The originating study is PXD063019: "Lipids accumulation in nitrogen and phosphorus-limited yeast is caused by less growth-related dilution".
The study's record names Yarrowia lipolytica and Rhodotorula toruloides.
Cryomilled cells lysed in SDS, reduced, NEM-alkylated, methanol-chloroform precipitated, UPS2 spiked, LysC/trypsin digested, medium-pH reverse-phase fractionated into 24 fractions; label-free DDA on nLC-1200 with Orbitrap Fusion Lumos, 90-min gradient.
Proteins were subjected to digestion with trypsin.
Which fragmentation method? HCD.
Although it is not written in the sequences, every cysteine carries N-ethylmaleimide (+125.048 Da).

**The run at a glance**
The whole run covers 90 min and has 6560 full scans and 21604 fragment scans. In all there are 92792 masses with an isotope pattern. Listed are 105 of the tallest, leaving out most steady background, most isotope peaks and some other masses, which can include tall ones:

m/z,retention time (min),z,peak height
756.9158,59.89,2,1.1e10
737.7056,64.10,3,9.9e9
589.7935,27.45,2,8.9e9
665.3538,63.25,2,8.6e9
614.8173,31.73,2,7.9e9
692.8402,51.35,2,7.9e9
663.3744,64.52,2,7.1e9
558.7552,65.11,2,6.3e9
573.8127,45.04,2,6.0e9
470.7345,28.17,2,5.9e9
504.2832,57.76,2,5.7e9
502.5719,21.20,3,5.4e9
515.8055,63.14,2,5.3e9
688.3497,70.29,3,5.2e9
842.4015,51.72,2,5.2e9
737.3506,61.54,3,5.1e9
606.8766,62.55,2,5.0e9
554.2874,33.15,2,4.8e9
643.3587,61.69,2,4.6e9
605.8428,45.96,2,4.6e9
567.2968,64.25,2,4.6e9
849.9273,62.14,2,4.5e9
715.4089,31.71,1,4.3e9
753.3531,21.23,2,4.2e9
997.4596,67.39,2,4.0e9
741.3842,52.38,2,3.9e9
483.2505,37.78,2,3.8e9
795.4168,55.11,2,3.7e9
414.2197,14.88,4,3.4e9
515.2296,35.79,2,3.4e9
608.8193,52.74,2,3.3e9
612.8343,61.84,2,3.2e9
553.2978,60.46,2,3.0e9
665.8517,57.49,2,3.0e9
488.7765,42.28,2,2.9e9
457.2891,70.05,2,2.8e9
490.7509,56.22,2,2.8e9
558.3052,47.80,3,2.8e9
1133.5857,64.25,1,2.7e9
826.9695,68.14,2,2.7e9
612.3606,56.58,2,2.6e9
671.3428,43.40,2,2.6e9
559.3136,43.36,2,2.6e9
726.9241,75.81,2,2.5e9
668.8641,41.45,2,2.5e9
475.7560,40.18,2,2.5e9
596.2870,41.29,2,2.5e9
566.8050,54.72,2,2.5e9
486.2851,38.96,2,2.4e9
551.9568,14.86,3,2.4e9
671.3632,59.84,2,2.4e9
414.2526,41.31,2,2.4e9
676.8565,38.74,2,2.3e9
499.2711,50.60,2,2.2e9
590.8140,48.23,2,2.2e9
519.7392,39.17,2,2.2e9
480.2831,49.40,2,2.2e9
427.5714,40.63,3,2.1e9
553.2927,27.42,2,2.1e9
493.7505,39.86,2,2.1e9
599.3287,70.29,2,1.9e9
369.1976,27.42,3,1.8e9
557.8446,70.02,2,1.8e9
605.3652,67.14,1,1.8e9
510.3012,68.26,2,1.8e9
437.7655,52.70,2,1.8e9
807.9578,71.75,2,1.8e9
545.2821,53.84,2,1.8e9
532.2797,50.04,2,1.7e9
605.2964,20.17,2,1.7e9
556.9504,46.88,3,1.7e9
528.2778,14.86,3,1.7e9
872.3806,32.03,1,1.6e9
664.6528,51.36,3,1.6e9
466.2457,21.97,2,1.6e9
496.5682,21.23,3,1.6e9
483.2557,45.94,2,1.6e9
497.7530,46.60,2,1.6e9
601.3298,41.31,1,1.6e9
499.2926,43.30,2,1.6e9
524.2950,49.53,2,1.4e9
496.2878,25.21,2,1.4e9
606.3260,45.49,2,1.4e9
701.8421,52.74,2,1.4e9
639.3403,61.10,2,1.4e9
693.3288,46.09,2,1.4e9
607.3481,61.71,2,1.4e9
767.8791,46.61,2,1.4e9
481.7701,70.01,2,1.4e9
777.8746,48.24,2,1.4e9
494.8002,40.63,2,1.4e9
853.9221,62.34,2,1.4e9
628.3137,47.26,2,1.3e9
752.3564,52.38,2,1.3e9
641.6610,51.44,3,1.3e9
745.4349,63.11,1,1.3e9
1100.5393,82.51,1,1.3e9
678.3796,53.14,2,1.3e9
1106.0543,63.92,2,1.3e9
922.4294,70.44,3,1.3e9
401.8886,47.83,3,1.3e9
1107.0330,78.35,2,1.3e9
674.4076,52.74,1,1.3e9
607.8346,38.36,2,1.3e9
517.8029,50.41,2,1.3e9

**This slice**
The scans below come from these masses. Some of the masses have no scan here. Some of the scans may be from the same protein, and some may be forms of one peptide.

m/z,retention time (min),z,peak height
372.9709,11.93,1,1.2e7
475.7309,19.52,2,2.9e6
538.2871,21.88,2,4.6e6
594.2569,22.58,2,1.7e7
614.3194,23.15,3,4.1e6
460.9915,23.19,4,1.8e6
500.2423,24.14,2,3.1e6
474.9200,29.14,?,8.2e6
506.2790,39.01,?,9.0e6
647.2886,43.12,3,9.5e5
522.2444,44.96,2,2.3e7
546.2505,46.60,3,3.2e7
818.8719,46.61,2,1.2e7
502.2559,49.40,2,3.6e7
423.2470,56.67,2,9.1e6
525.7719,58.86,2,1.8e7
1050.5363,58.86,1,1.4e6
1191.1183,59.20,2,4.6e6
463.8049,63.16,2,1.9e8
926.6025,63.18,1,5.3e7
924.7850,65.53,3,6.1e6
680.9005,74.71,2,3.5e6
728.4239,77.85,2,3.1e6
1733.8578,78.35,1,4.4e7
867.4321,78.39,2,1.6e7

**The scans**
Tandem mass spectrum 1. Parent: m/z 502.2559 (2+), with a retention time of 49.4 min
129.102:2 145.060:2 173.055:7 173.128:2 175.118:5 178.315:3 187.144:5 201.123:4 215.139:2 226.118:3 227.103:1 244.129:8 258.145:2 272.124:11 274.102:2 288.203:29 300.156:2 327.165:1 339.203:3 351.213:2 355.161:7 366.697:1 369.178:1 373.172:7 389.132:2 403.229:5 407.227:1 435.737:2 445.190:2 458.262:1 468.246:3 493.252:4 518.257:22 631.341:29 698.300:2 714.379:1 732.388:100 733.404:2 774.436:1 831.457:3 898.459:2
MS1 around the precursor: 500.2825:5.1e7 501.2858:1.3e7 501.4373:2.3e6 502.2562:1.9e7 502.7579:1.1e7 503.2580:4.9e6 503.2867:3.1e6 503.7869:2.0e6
Fragment assignments: 732.39 [y6] | 631.34 [y5] | 288.20 [y2] | 518.26 [y4] | 272.12 [b3] | 244.13 [a3] | 355.16 [b4-H2O] | 373.17 [b4] | 173.06 [b2] | 403.23 [y3] | 187.14 [int TL-CO] | 175.12 [y1] | 201.12 [int VT] | 493.25 [p-H2O 2+] | 831.46 [y7] | 468.25 [b5-H2O] | 145.06 [a2] | 435.74 [y8-H2O 2+] | 215.14 [int TL] | 445.19 [int TLDD] | 698.30 [b7-H2O] | 173.13 [int VT-CO] | 258.15 [int GVT] | 366.70 [y6 2+] | 407.23 [y7-H2O 2+] | 714.38 [y6-H2O]
Interpretation: DGVTLDDIR
Chance of being right: 99%
From: Serine/threonine-protein phosphatase (FGENESH: predicted gene_8.454, A0A0K3CIF2)

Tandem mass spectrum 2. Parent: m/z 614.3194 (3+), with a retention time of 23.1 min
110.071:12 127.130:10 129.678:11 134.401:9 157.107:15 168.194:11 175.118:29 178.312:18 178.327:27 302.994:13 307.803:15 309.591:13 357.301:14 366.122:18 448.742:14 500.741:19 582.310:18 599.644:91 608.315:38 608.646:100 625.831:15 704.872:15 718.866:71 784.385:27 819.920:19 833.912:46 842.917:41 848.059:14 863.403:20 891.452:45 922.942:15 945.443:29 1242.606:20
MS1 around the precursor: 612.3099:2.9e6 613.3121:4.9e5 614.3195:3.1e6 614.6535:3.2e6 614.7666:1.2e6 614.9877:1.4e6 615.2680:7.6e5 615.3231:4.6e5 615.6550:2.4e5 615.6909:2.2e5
Fragment assignments: 608.65 [p-NH3 3+] | 718.87 [b13 2+] | 833.91 [b15 2+] | 842.92 [y15 2+] | 608.32 [p-H2O 3+] | 175.12 [y1] | 945.44 [y8] | 784.39 [b14 2+] | 1242.61 [y11] | 582.31 [b5-NH3] | 157.11 [y1-H2O] | 625.83 [b11 2+]
Interpretation: RTGQRPVTPQEGEMVR
Chance of being right: 90%
From: RHTO0S09e04764g1_1 (RHTO0S_09e04764g, A0A061BC26)

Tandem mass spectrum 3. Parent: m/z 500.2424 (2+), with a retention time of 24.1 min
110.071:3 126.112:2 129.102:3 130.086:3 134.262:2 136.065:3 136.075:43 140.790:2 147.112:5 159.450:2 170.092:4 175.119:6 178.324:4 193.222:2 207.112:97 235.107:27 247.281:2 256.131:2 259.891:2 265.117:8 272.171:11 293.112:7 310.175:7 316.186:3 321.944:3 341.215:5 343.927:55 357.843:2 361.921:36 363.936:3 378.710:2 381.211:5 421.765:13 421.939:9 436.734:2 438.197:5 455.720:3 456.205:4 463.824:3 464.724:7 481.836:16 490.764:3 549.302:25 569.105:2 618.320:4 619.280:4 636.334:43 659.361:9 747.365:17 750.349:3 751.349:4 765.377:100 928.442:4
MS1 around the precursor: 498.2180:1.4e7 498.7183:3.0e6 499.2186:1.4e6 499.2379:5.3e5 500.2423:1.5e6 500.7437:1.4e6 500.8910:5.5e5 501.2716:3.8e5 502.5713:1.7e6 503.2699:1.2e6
Fragment assignments: 765.38 [y7] | 207.11 [a2] | 136.08 [imm(Y)] | 636.33 [y6] | 235.11 [b2] | 549.30 [y5] | 747.37 [y7-H2O] | 265.12 [int YE-CO] | 310.18 [y2] | 464.72 [y8 2+] | 293.11 [int YE] | 147.11 [y1] | 381.21 [y3] | 456.21 [y8-NH3 2+] | 618.32 [y6-H2O] | 928.44 [y8] | 619.28 [b6] | 130.09 [y1-NH3] | 455.72 [y8-H2O 2+] | 129.10 [y1-H2O] | 256.13 [int SPA]
Interpretation: AYESPAAYK
Chance of being right: 99%
From: TNase-like domain-containing protein (AAT19DRAFT_10621, A0A2S9ZZB8)

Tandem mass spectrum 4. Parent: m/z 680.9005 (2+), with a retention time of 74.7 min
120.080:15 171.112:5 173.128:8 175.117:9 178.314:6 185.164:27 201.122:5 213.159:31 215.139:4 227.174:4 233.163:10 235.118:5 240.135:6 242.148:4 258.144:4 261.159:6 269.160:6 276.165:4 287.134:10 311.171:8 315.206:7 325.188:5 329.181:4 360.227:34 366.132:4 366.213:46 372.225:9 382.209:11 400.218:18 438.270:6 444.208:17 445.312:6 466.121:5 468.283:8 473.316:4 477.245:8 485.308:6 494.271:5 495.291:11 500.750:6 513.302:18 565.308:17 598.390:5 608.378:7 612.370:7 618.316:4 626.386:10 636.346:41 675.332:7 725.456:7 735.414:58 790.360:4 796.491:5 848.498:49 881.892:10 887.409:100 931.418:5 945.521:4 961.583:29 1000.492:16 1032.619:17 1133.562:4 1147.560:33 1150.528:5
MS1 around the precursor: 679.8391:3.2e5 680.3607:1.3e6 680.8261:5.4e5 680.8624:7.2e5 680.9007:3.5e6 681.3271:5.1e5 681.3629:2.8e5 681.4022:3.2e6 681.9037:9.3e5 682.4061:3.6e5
Fragment assignments: 735.41 [y7] | 848.50 [y8] | 366.21 [y3] | 636.35 [y6] | 213.16 [int LV] | 961.58 [y9] | 185.16 [int LV-CO] | 400.22 [b5] | 513.30 [b6] | 1032.62 [y10] | 565.31 [y5] | 495.29 [b6-H2O] | 382.21 [b5-H2O] | 626.39 [b7] | 287.13 [int GSAA] | 372.23 [a5] | 311.17 [b4-H2O] | 477.25 [y4-NH3] | 608.38 [b7-H2O] | 725.46 [b8] | 269.16 [y2] | 485.31 [a6] | 240.14 [b3-H2O] | 494.27 [y4] | 235.12 [int PH] | 796.49 [b9] | 598.39 [a7] | 171.11 [b2] | 227.17 [int LL] | 242.15 [int VAA] | 258.14 [b3] | 329.18 [b4]
Interpretation: LGSAALLVAAQPHL
Chance of being right: 99%
From: ATP synthase mitochondrial F1 complex assembly factor 2 (AAT19DRAFT_15287, A0A2T0A6U4)

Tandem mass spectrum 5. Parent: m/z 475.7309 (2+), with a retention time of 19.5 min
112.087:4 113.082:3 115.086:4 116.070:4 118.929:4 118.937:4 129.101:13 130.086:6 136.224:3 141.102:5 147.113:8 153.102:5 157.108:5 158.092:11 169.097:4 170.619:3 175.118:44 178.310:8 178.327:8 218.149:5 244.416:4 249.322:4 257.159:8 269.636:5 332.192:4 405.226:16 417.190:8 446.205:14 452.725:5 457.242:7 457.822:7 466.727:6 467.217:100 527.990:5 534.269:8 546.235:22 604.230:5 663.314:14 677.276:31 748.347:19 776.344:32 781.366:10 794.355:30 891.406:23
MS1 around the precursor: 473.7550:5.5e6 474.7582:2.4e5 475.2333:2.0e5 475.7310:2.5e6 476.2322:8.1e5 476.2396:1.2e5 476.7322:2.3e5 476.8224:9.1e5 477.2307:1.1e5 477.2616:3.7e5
Fragment assignments: 467.22 [p-NH3 2+] | 175.12 [y1] | 776.34 [b6] | 677.28 [b5] | 794.36 [y6] | 546.24 [b4] | 748.35 [a6] | 405.23 [y3] | 663.31 [y5] | 158.09 [y1-NH3] | 417.19 [b3] | 534.27 [y4] | 257.16 [y2-NH3] | 466.73 [p-H2O 2+] | 157.11 [y1-H2O] | 112.09 [imm(R-NH3)]
Interpretation: RMEEMVR
Chance of being right: 95%
From: Serine/arginine repetitive matrix protein 2 (FGENESH: predicted gene_4.200, A0A0K3CCC7)

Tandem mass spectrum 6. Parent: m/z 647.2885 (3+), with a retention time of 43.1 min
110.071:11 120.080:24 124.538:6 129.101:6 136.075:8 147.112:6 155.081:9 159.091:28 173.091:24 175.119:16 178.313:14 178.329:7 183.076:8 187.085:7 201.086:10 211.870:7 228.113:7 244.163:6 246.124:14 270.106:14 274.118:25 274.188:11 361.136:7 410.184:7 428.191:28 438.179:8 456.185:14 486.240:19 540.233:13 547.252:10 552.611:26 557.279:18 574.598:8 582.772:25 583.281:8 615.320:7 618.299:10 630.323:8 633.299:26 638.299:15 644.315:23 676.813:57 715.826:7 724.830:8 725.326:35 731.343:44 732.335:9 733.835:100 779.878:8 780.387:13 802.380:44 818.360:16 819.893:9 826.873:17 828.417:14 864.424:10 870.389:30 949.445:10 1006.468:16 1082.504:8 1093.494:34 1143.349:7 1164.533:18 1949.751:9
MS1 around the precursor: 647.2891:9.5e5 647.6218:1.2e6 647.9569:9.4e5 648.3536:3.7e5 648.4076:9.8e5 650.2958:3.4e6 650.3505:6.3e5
Fragment assignments: 733.84 [y15 2+] | 676.81 [y14 2+] | 802.38 [y8] | 731.34 [y7] | 725.33 [y15-NH3 2+] | 1093.49 [y11] | 870.39 [y17 2+] | 159.09 [imm(W)] | 633.30 [y13 2+] | 582.77 [y12 2+] | 274.12 [int SW] | 120.08 [imm(F)] | 173.09 [a2] | 644.32 [y6] | 486.24 [y4] | 1164.53 [y12] | 557.28 [y5] | 826.87 [y16 2+] | 818.36 [y16-NH3 2+] | 1006.47 [y10] | 175.12 [y1] | 246.12 [int SW-CO] | 270.11 [b3-H2O] | 456.19 [b4-H2O] | 110.07 [imm(H)] | 201.09 [b2] | 547.25 [y11 2+] | 949.45 [y9] | 183.08 [b2-H2O] | 724.83 [y15-H2O 2+]
Interpretation: EASWNSTASGFASSASSHR
Chance of being right: 99%
From: BY PROTMAP: gi|647401139|emb|CDR47172.1| RHTO0S14e00188g1_1 [Rhodosporidium toruloides] (FGENESH: predicted gene_2.506, A0A0K3CE67)

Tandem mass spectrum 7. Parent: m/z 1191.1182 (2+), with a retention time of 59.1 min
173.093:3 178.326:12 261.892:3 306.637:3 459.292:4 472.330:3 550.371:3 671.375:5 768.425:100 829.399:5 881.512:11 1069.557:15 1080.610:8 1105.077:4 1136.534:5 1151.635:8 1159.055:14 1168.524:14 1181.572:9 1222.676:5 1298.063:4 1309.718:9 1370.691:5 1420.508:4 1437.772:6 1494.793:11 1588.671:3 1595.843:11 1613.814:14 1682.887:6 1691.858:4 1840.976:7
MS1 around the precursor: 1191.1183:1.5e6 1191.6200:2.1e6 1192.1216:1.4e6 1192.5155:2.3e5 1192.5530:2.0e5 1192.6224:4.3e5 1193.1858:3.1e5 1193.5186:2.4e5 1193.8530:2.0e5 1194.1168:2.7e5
Fragment assignments: 768.43 [y7] | 1069.56 [y23 2+] | 1613.81 [b19] | 881.51 [y8] | 1494.79 [y16] | 1595.84 [y17] | 1309.72 [y13] | 1080.61 [y10] | 1151.64 [y11] | 1682.89 [y18] | 1437.77 [y15] | 671.38 [y6] | 1222.68 [y12] | 1105.08 [y24 2+] | 459.29 [y4] | 173.09 [b2]
Interpretation: TAAPSLSASTGGASAAAQLPPDALQK
Chance of being right: 99%
From: BY PROTMAP: gi|472586348|gb|EMS23876.1| Dynamitin subunit 2 [Rhodosporidium toruloides NP11] gi|647397564|emb|CDR40685.1| RHTO0S05e06238g1_1 [Rhodosporidium toruloides] (FGENESH: predicted gene_12.114, A0A0K3CM90)

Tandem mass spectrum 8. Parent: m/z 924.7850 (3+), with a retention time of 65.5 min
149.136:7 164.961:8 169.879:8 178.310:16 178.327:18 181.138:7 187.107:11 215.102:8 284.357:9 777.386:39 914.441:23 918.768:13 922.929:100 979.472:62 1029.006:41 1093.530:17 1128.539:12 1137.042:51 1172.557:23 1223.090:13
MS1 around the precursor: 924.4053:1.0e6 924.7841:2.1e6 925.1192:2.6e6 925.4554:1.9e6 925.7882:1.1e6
Fragment assignments: 922.93 [y16 2+] | 979.47 [y17 2+] | 1137.04 [y20 2+] | 1029.01 [y18 2+] | 777.39 [y6] | 914.44 [y7] | 1172.56 [y21 2+] | 1093.53 [y19 2+] | 1223.09 [y22 2+] | 1128.54 [y20-NH3 2+] | 187.11 [a2] | 215.10 [b2]
Interpretation: DVLTASEVLGNQDTTSQVHPEQFTR
Chance of being right: 90%
From: FAD dependent oxidoreductase (FGENESH: predicted gene_4.166, A0A0K3C9U0)

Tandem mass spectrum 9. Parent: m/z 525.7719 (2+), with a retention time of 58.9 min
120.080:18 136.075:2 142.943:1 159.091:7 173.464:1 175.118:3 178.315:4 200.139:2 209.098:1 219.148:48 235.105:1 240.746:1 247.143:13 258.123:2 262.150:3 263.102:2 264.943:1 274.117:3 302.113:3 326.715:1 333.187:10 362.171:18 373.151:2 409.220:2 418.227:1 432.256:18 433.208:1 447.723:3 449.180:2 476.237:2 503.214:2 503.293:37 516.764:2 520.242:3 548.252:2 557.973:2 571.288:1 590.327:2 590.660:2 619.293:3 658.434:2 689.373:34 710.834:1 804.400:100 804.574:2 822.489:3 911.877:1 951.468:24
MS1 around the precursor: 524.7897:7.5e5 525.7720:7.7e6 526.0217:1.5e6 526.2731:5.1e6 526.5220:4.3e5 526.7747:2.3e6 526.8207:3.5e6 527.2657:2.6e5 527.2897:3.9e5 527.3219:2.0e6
Fragment assignments: 804.40 [y7] | 219.15 [a2] | 503.29 [y5] | 689.37 [y6] | 951.47 [y8] | 120.08 [imm(F)] | 432.26 [y4] | 362.17 [b3] | 247.14 [b2] | 333.19 [y3] | 159.09 [imm(W)] | 274.12 [int DW-CO] | 619.29 [b5] | 175.12 [y1] | 262.15 [y2] | 302.11 [int DW] | 548.25 [b4] | 373.15 [int DWA] | 476.24 [y8 2+] | 263.10 [int FD] | 449.18 [int FDW] | 258.12 [int WA] | 516.76 [p-H2O 2+]
Interpretation: VFDWAVASR
Chance of being right: 99%
From: Anthranilate synthase component 2 (FGENESH: predicted gene_9.261, A0A0K3CH60)

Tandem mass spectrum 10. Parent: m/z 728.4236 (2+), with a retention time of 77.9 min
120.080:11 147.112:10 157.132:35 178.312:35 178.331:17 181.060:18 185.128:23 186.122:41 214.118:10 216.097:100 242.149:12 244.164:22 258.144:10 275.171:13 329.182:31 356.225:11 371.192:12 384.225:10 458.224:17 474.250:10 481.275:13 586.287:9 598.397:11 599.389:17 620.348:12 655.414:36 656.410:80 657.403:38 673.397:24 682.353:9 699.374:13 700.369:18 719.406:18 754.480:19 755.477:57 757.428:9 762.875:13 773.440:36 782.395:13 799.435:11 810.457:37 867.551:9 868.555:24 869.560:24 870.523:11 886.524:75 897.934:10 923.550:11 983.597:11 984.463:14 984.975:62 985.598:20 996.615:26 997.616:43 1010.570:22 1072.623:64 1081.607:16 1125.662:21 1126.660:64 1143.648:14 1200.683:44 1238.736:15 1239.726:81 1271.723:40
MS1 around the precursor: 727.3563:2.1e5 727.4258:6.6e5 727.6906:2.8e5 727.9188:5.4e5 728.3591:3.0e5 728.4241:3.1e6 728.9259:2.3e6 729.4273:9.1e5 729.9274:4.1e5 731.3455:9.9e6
Fragment assignments: 216.10 [int GAS] | 886.52 [y8] | 1072.62 [y10] | 1200.68 [y12] | 1271.72 [y13] | 773.44 [y7] | 157.13 [a2] | 185.13 [b2] | 244.16 [y2] | 1125.66 [y11-H2O] | 985.60 [y9] | 719.41 [p-H2O 2+] | 1143.65 [y11] | 242.15 [int LAG] | 258.14 [int ASV] | 384.23 [b5] | 474.25 [y4] | 147.11 [y1]
Interpretation: ALAGASVISVLTEPK
Chance of being right: 99%
From: Anthranilate synthase component 2 (FGENESH: predicted gene_9.261, A0A0K3CH60)

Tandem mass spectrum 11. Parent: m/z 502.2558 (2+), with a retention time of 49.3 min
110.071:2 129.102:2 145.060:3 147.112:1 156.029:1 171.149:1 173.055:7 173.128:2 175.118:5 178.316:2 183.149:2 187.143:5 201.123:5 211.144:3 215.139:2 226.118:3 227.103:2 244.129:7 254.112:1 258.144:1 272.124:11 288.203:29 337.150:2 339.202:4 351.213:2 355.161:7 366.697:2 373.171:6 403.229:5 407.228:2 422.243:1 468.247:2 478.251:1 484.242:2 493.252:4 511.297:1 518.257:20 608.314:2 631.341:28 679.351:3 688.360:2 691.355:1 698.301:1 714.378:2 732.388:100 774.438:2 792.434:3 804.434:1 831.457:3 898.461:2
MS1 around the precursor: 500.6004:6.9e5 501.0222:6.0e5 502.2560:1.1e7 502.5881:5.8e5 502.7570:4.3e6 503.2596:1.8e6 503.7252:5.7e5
Same precursor as scan 1 and at about the same time. Shared peaks include that scan's y1, y2, y3, y4, y5, y6, y6 2+ and y7.
Fragment assignments: 732.39 [y6] | 288.20 [y2] | 631.34 [y5] | 518.26 [y4] | 272.12 [b3] | 173.06 [b2] | 355.16 [b4-H2O] | 244.13 [a3] | 373.17 [b4] | 403.23 [y3] | 187.14 [int TL-CO] | 201.12 [int VT] | 175.12 [y1] | 493.25 [p-H2O 2+] | 831.46 [y7] | 145.06 [a2] | 714.38 [y6-H2O] | 366.70 [y6 2+] | 215.14 [int TL] | 407.23 [y7-H2O 2+] | 468.25 [b5-H2O] | 173.13 [int VT-CO] | 698.30 [b7-H2O] | 258.14 [int GVT] | 254.11 [b3-H2O]
Interpretation: DGVTLDDIR
Chance of being right: 99%
From: Serine/threonine-protein phosphatase (FGENESH: predicted gene_8.454, A0A0K3CIF2)

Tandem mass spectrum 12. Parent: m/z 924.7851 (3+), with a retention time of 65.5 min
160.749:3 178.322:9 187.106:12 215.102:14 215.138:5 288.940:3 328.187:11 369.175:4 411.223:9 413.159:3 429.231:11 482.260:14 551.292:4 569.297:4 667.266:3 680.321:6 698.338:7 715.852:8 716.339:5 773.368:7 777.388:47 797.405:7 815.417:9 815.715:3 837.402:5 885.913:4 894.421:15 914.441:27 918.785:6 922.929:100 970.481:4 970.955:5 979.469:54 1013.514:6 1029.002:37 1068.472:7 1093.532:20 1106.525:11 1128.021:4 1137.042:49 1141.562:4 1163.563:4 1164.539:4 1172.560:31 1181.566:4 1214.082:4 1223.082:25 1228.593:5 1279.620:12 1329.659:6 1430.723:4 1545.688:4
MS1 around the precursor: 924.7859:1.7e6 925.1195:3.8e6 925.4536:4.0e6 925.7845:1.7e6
The same precursor as scan 8 and at about the same time. The peaks in common include scan 8's y7, y16 2+, y17 2+, y18 2+, y19 2+, y20 2+, y21 2+ and y22 2+.
Fragment assignments: 922.93 [y16 2+] | 979.47 [y17 2+] | 1137.04 [y20 2+] | 777.39 [y6] | 1029.00 [y18 2+] | 1172.56 [y21 2+] | 914.44 [y7] | 1223.08 [y22 2+] | 1093.53 [y19 2+] | 894.42 [y15 2+] | 215.10 [b2] | 482.26 [b5-H2O] | 187.11 [a2] | 1279.62 [y23 2+] | 429.23 [b4] | 328.19 [b3] | 411.22 [b4-H2O] | 815.42 [b8] | 715.85 [y12 2+] | 797.41 [b8-H2O] | 698.34 [b7-H2O] | 773.37 [y13 2+] | 918.79 [p-H2O 3+] | 1329.66 [y11] | 1013.51 [y8] | 1228.59 [y10] | 716.34 [b7] | 215.14 [int LT] | 970.96 [y17-NH3 2+] | 837.40 [y14 2+] | 1163.56 [y21-H2O 2+] | 1141.56 [y9] | 1214.08 [y22-H2O 2+] | 569.30 [b6-H2O] | 551.29 [y4] | 885.91 [y15-NH3 2+] | 1128.02 [y20-H2O 2+]
Interpretation: DVLTASEVLGNQDTTSQVHPEQFTR
Chance of being right: 99%
From: FAD dependent oxidoreductase (FGENESH: predicted gene_4.166, A0A0K3C9U0)

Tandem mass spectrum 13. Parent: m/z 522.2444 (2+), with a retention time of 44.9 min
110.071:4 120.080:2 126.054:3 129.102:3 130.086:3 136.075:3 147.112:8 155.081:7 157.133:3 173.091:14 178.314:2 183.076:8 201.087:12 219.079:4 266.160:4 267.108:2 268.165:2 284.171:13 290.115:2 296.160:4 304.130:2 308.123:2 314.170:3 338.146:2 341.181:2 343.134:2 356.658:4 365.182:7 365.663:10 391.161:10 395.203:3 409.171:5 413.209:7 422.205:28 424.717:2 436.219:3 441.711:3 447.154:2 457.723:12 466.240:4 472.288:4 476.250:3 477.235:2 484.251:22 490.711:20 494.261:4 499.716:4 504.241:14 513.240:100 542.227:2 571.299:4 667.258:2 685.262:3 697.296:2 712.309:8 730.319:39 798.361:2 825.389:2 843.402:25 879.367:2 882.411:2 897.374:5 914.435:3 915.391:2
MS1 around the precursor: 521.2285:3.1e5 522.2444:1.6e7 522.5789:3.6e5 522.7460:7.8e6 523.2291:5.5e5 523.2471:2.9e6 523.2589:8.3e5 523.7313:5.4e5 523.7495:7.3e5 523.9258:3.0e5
Fragment assignments: none
Interpretation: unidentified

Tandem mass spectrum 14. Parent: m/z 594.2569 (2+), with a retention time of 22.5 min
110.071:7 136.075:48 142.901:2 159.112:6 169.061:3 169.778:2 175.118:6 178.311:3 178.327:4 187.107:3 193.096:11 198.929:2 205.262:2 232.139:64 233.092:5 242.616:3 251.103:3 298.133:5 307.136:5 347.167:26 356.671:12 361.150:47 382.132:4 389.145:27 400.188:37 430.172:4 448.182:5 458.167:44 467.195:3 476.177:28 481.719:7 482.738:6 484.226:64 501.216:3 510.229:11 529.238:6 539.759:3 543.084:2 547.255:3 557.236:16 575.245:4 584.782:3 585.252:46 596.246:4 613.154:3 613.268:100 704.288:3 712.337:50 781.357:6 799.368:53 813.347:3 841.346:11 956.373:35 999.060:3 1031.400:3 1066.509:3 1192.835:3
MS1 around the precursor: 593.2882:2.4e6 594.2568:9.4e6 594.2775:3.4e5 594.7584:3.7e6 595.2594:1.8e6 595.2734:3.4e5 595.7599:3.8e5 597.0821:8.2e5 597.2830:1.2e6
Fragment assignments: 613.27 [y5] | 232.14 [y2] | 484.23 [y4] | 799.37 [y7] | 712.34 [y6] | 136.08 [imm(Y)] | 361.15 [a4] | 585.25 [p-H2O 2+] | 458.17 [b5-H2O] | 400.19 [y7 2+] | 956.37 [b9] | 476.18 [b5] | 389.15 [b4] | 347.17 [y3] | 557.24 [b6-H2O] | 356.67 [y6 2+] | 510.23 [y9 2+] | 841.35 [b8] | 110.07 [imm(H)] | 481.72 [y8 2+] | 159.11 [int SV-CO] | 781.36 [y7-H2O] | 175.12 [y1] | 233.09 [int YS-H2O] | 448.18 [a5] | 298.13 [y5-H2O 2+] | 307.14 [y5 2+] | 382.13 [int EHD] | 575.25 [b6] | 596.25 [y5-NH3] | 704.29 [b7] | 251.10 [int YS] | 467.20 [y4-NH3] | 813.35 [a8] | 187.11 [int SV] | 169.06 [b2]
Interpretation: (pyro)-QGGYSVEHDGR
Chance of being right: 99%
From: Serine/threonine-protein phosphatase (FGENESH: predicted gene_8.454, A0A0K3CIF2)

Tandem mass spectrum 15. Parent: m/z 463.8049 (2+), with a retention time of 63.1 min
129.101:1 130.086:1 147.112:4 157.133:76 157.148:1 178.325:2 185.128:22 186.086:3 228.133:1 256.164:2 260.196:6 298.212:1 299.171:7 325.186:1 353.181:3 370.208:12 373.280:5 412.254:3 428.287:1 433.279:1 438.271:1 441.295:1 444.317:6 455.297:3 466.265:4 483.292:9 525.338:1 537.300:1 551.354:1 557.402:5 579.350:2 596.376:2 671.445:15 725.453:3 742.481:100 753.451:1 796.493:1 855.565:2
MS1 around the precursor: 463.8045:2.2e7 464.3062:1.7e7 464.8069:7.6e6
Fragment assignments: 742.48 [y7] | 157.13 [a2] | 185.13 [b2] | 671.45 [y6] | 370.21 [b4] | 483.29 [b5] | 299.17 [int IAN] | 260.20 [y2] | 444.32 [y4] | 373.28 [y3] | 557.40 [y5] | 147.11 [y1] | 466.27 [b5-NH3] | 412.25 [int IANL] | 353.18 [b4-NH3] | 186.09 [int AN] | 725.45 [y7-NH3] | 455.30 [a5] | 256.16 [b3] | 855.57 [y8] | 129.10 [y1-H2O] | 428.29 [y8 2+] | 298.21 [int LAI] | 130.09 [y1-NH3] | 228.13 [int NL] | 537.30 [b6-NH3]
Interpretation: AIANLAILK
Chance of being right: 99%
From: Serine/threonine-protein phosphatase (FGENESH: predicted gene_8.454, A0A0K3CIF2)

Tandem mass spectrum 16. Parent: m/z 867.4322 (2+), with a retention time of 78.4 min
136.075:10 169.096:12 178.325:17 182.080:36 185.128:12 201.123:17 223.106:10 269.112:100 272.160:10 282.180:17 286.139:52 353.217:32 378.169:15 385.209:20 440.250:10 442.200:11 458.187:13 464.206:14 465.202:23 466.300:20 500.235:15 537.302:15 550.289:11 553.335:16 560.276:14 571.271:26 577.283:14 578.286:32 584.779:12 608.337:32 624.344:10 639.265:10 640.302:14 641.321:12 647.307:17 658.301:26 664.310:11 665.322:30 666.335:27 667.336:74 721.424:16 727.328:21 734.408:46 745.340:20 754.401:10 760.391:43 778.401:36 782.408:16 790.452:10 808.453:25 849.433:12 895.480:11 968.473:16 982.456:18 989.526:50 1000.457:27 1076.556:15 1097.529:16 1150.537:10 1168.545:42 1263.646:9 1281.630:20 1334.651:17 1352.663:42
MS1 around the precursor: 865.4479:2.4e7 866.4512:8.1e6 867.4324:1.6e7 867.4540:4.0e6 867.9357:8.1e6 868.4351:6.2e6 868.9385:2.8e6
Fragment assignments: 269.11 [y2] | 286.14 [b3] | 989.53 [y10] | 734.41 [y7] | 1352.66 [b15] | 1168.55 [b13] | 182.08 [y1] | 353.22 [int APAI] | 1000.46 [b11] | 571.27 [b6] | 658.30 [b7] | 727.33 [b8-H2O] | 466.30 [int PAIAL] | 385.21 [b4] | 1281.63 [b14] | 745.34 [b8] | 982.46 [b11-H2O] | 201.12 [int LS] | 282.18 [int PAI] | 1334.65 [b15-H2O] | 553.34 [int PAIALS] | 537.30 [int PSAPAI] | 500.24 [b5] | 1076.56 [y11] | 169.10 [int AP] | 185.13 [int AI] | 136.08 [imm(Y)] | 272.16 [int ALS] | 1150.54 [b13-H2O]
Interpretation: GDIVDASSPSAPAIALSY
Chance of being right: 99%
From: Anthranilate synthase component 2 (FGENESH: predicted gene_9.261, A0A0K3CH60)

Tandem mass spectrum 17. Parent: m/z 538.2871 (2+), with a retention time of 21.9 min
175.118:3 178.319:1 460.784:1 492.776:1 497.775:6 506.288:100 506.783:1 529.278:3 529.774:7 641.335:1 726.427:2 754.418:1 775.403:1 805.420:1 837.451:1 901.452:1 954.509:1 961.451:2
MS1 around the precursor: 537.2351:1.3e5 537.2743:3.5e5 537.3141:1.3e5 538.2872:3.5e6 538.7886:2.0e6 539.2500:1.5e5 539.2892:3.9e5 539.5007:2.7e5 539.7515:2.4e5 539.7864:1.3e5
Fragment assignments: 506.29 [p-CH4SO 2+] | 529.77 [p-NH3 2+] | 175.12 [y1] | 529.28 [p-H2O 2+] | 726.43 [a6] | 754.42 [b6] | 805.42 [y6] | 641.34 [b5] | 837.45 [b7-CH4SO] | 901.45 [b7]
Interpretation: NRELQIM(ox)R
Chance of being right: 90%
From: BY PROTMAP: gi|472586288|gb|EMS23816.1| glycogen synthase kinase 3 beta [Rhodosporidium toruloides NP11] (FGENESH: predicted gene_12.171, A0A0K3CNT7)

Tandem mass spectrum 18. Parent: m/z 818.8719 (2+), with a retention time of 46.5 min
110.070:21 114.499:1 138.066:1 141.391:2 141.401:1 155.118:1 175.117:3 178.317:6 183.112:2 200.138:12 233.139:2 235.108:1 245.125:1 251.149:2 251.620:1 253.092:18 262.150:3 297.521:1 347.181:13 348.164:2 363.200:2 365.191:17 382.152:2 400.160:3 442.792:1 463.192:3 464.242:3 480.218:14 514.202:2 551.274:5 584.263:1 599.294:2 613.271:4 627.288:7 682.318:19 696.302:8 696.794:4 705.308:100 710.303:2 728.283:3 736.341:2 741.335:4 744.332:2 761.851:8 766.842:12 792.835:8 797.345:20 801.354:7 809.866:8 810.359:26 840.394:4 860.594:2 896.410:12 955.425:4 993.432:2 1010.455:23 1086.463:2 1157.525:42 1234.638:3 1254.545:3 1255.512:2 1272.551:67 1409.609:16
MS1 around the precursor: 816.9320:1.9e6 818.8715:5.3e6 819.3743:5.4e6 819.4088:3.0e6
Fragment assignments: 705.31 [y12 2+] | 1272.55 [y11] | 1157.53 [y10] | 810.36 [p-NH3 2+] | 1010.46 [y9] | 110.07 [imm(H)] | 797.35 [y7] | 682.32 [y6] | 253.09 [int HD] | 365.19 [b3] | 1409.61 [y12] | 480.22 [b4] | 347.18 [b3-H2O] | 896.41 [y8] | 200.14 [a2] | 809.87 [p-H2O 2+] | 696.30 [y12-H2O 2+] | 761.85 [y13 2+] | 627.29 [b5] | 551.27 [y5] | 741.34 [b6] | 840.39 [b7] | 955.43 [b8] | 696.79 [y12-NH3 2+] | 464.24 [y4] | 1254.55 [y11-H2O] | 463.19 [b4-NH3] | 262.15 [y2] | 175.12 [y1] | 400.16 [int HDF] | 514.20 [int HDFN] | 251.15 [int LH] | 599.29 [a5] | 348.16 [b3-NH3] | 1086.46 [b9] | 363.20 [y3] | 1255.51 [y11-NH3] | 993.43 [y9-NH3] | 245.13 [y2-NH3]
Interpretation: NLHDFNVDMSTTSR
Chance of being right: 99%
From: Anthranilate synthase component 2 (FGENESH: predicted gene_9.261, A0A0K3CH60)

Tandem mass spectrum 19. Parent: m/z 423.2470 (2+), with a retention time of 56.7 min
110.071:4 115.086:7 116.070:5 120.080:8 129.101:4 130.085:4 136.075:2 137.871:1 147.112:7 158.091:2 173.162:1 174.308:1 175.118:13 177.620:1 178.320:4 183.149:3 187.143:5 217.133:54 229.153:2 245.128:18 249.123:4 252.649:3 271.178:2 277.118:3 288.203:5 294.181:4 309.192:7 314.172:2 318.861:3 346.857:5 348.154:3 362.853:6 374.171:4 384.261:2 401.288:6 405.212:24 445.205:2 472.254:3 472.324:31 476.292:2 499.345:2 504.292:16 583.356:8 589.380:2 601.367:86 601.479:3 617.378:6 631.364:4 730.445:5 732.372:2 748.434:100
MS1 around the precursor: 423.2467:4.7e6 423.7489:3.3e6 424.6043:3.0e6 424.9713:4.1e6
Fragment assignments: 748.43 [y6] | 601.37 [y5] | 217.13 [a2] | 472.32 [y4] | 245.13 [b2] | 175.12 [y1] | 120.08 [imm(F)] | 583.36 [y5-H2O] | 401.29 [y3] | 288.20 [y2] | 249.12 [int FE-CO] | 374.17 [b3] | 348.15 [int FEA] | 277.12 [int FE] | 271.18 [y2-NH3] | 158.09 [y1-NH3] | 384.26 [y3-NH3] | 314.17 [int EAL] | 445.21 [b4]
Interpretation: PFEALLR
Chance of being right: 99%
From: Exocyst complex component Sec8 (FGENESH: predicted gene_5.534, A0A0K3CDX6)

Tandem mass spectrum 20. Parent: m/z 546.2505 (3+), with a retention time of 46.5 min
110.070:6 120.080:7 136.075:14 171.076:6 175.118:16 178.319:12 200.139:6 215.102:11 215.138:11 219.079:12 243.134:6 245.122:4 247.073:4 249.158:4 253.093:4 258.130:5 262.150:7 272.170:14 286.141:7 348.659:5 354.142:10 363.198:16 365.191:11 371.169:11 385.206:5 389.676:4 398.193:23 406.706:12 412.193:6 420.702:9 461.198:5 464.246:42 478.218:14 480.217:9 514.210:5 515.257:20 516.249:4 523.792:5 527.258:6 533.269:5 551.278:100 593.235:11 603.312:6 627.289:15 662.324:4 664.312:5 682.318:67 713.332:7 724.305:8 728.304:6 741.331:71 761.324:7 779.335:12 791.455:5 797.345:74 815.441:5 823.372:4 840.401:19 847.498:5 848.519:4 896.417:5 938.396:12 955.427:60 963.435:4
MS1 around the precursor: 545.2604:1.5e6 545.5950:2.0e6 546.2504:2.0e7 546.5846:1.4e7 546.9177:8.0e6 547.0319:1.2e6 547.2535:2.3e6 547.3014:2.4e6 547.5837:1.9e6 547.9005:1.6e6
Same neutral mass as scan 18, at another charge and at about the same time. Shared peaks include that scan's y1, y2, y3, y4, y5, y6, y7 and y8.
Fragment assignments: 551.28 [y5] | 797.35 [y7] | 741.33 [b6] | 682.32 [y6] | 955.43 [b8] | 464.25 [y4] | 840.40 [b7] | 175.12 [y1] | 363.20 [y3] | 627.29 [b5] | 478.22 [b8 2+] | 219.08 [int MS] | 779.34 [y7-H2O] | 938.40 [b8-NH3] | 215.10 [int VD] | 365.19 [b3] | 371.17 [b6 2+] | 420.70 [b7 2+] | 480.22 [b4] | 724.31 [b6-NH3] | 262.15 [y2] | 713.33 [a6] | 120.08 [imm(F)] | 412.19 [b7-NH3 2+] | 200.14 [a2] | 110.07 [imm(H)] | 533.27 [y5-H2O] | 664.31 [y6-H2O] | 896.42 [y8] | 245.12 [y2-NH3] | 253.09 [int HD] | 823.37 [b7-NH3] | 247.07 [int DM]
Interpretation: NLHDFNVDMSTTSR
Chance of being right: 99%
From: Anthranilate synthase component 2 (FGENESH: predicted gene_9.261, A0A0K3CH60)

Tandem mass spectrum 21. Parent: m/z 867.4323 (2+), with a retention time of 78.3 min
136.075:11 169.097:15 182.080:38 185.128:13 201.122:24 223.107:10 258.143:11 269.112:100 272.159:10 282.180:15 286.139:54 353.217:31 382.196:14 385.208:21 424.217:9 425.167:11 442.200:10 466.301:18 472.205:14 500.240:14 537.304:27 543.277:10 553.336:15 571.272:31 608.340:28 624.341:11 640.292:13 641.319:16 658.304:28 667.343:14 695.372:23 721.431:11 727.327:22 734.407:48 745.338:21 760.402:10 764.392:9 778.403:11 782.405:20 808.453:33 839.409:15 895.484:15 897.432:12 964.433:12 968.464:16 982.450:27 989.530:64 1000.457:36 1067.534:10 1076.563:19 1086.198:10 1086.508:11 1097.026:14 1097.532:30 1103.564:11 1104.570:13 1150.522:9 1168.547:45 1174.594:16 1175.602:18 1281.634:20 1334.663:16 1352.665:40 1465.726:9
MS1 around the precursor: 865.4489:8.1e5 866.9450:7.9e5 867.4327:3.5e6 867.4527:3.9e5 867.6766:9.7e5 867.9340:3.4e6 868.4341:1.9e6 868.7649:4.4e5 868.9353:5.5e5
The same precursor as scan 16 and at about the same time. Recurring here: that scan's b13, b14, b15, y1, y2, y7, y10 and y11.
Fragment assignments: 269.11 [y2] | 989.53 [y10] | 286.14 [b3] | 734.41 [y7] | 1168.55 [b13] | 1352.67 [b15] | 182.08 [y1] | 1000.46 [b11] | 353.22 [int APAI] | 571.27 [b6] | 658.30 [b7] | 982.45 [b11-H2O] | 537.30 [int PSAPAI] | 201.12 [int LS] | 727.33 [b8-H2O] | 385.21 [b4] | 745.34 [b8] | 1281.63 [b14] | 1076.56 [y11] | 466.30 [int PAIAL] | 1334.66 [b15-H2O] | 282.18 [int PAI] | 553.34 [int PAIALS] | 169.10 [int AP] | 382.20 [y3] | 500.24 [b5] | 185.13 [int AI] | 640.29 [b7-H2O] | 258.14 [a3] | 136.08 [imm(Y)] | 272.16 [int ALS] | 543.28 [a6] | 1150.52 [b13-H2O] | 424.22 [int PSAPA]
Interpretation: GDIVDASSPSAPAIALSY
Chance of being right: 99%
From: Anthranilate synthase component 2 (FGENESH: predicted gene_9.261, A0A0K3CH60)

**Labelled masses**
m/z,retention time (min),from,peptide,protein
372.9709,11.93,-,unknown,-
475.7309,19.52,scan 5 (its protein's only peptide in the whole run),RMEEMVR,Serine/arginine repetitive matrix protein 2 (A0A0K3CCC7) (rests on one peptide)
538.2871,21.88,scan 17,NRELQIM(ox)R,BY PROTMAP: gi|472586288|gb|EMS23816.1| glycogen synthase kinase 3 beta [Rhodosporidium toruloides NP11] (A0A0K3CNT7)
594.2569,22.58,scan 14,(pyro)-QGGYSVEHDGR,Serine/threonine-protein phosphatase (A0A0K3CIF2)
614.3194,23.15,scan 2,RTGQRPVTPQEGEMVR,RHTO0S09e04764g1_1 (A0A061BC26)
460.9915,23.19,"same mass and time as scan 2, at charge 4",RTGQRPVTPQEGEMVR,RHTO0S09e04764g1_1 (A0A061BC26)
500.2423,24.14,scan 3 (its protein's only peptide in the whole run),AYESPAAYK,TNase-like domain-containing protein (A0A2S9ZZB8) (rests on one peptide)
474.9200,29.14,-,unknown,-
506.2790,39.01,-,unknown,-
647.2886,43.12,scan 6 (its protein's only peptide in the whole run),EASWNSTASGFASSASSHR,BY PROTMAP: gi|647401139|emb|CDR47172.1| RHTO0S14e00188g1_1 [Rhodosporidium toruloides] (A0A0K3CE67) (rests on one peptide)
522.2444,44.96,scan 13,unknown,-
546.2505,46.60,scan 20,NLHDFNVDMSTTSR,Anthranilate synthase component 2 (A0A0K3CH60)
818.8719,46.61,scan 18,NLHDFNVDMSTTSR,Anthranilate synthase component 2 (A0A0K3CH60)
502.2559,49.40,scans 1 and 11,DGVTLDDIR,Serine/threonine-protein phosphatase (A0A0K3CIF2)
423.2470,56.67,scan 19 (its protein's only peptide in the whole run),PFEALLR,Exocyst complex component Sec8 (A0A0K3CDX6) (rests on one peptide)
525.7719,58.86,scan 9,VFDWAVASR,Anthranilate synthase component 2 (A0A0K3CH60)
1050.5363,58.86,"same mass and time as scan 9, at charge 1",VFDWAVASR,Anthranilate synthase component 2 (A0A0K3CH60)
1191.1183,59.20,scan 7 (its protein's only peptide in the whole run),TAAPSLSASTGGASAAAQLPPDALQK,BY PROTMAP: gi|472586348|gb|EMS23876.1| Dynamitin subunit 2 [Rhodosporidium toruloides NP11] gi|647397564|emb|CDR40685.1| RHTO0S05e06238g1_1 [Rhodosporidium toruloides] (A0A0K3CM90) (rests on one peptide)
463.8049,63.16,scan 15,AIANLAILK,Serine/threonine-protein phosphatase (A0A0K3CIF2)
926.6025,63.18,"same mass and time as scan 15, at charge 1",AIANLAILK,Serine/threonine-protein phosphatase (A0A0K3CIF2)
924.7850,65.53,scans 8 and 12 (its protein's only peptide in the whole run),DVLTASEVLGNQDTTSQVHPEQFTR,FAD dependent oxidoreductase (A0A0K3C9U0) (rests on one peptide)
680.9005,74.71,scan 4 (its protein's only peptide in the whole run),LGSAALLVAAQPHL,ATP synthase mitochondrial F1 complex assembly factor 2 (A0A2T0A6U4) (rests on one peptide)
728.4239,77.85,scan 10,ALAGASVISVLTEPK,Anthranilate synthase component 2 (A0A0K3CH60)
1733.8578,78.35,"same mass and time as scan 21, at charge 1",GDIVDASSPSAPAIALSY,Anthranilate synthase component 2 (A0A0K3CH60)
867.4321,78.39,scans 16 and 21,GDIVDASSPSAPAIALSY,Anthranilate synthase component 2 (A0A0K3CH60)

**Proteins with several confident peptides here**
- Scans 1, 11, 14 and 15: 3 peptides of Serine/threonine-protein phosphatase (FGENESH: predicted gene_8.454, A0A0K3CIF2). These scans cover residues 148-156, 430-438 and 504-514 of its 571 residues.
- Scans 9, 10, 16, 18, 20 and 21: 4 peptides of Anthranilate synthase component 2 (FGENESH: predicted gene_9.261, A0A0K3CH60). These scans cover residues 338-370, 471-484 and 768-776 of its 841 residues.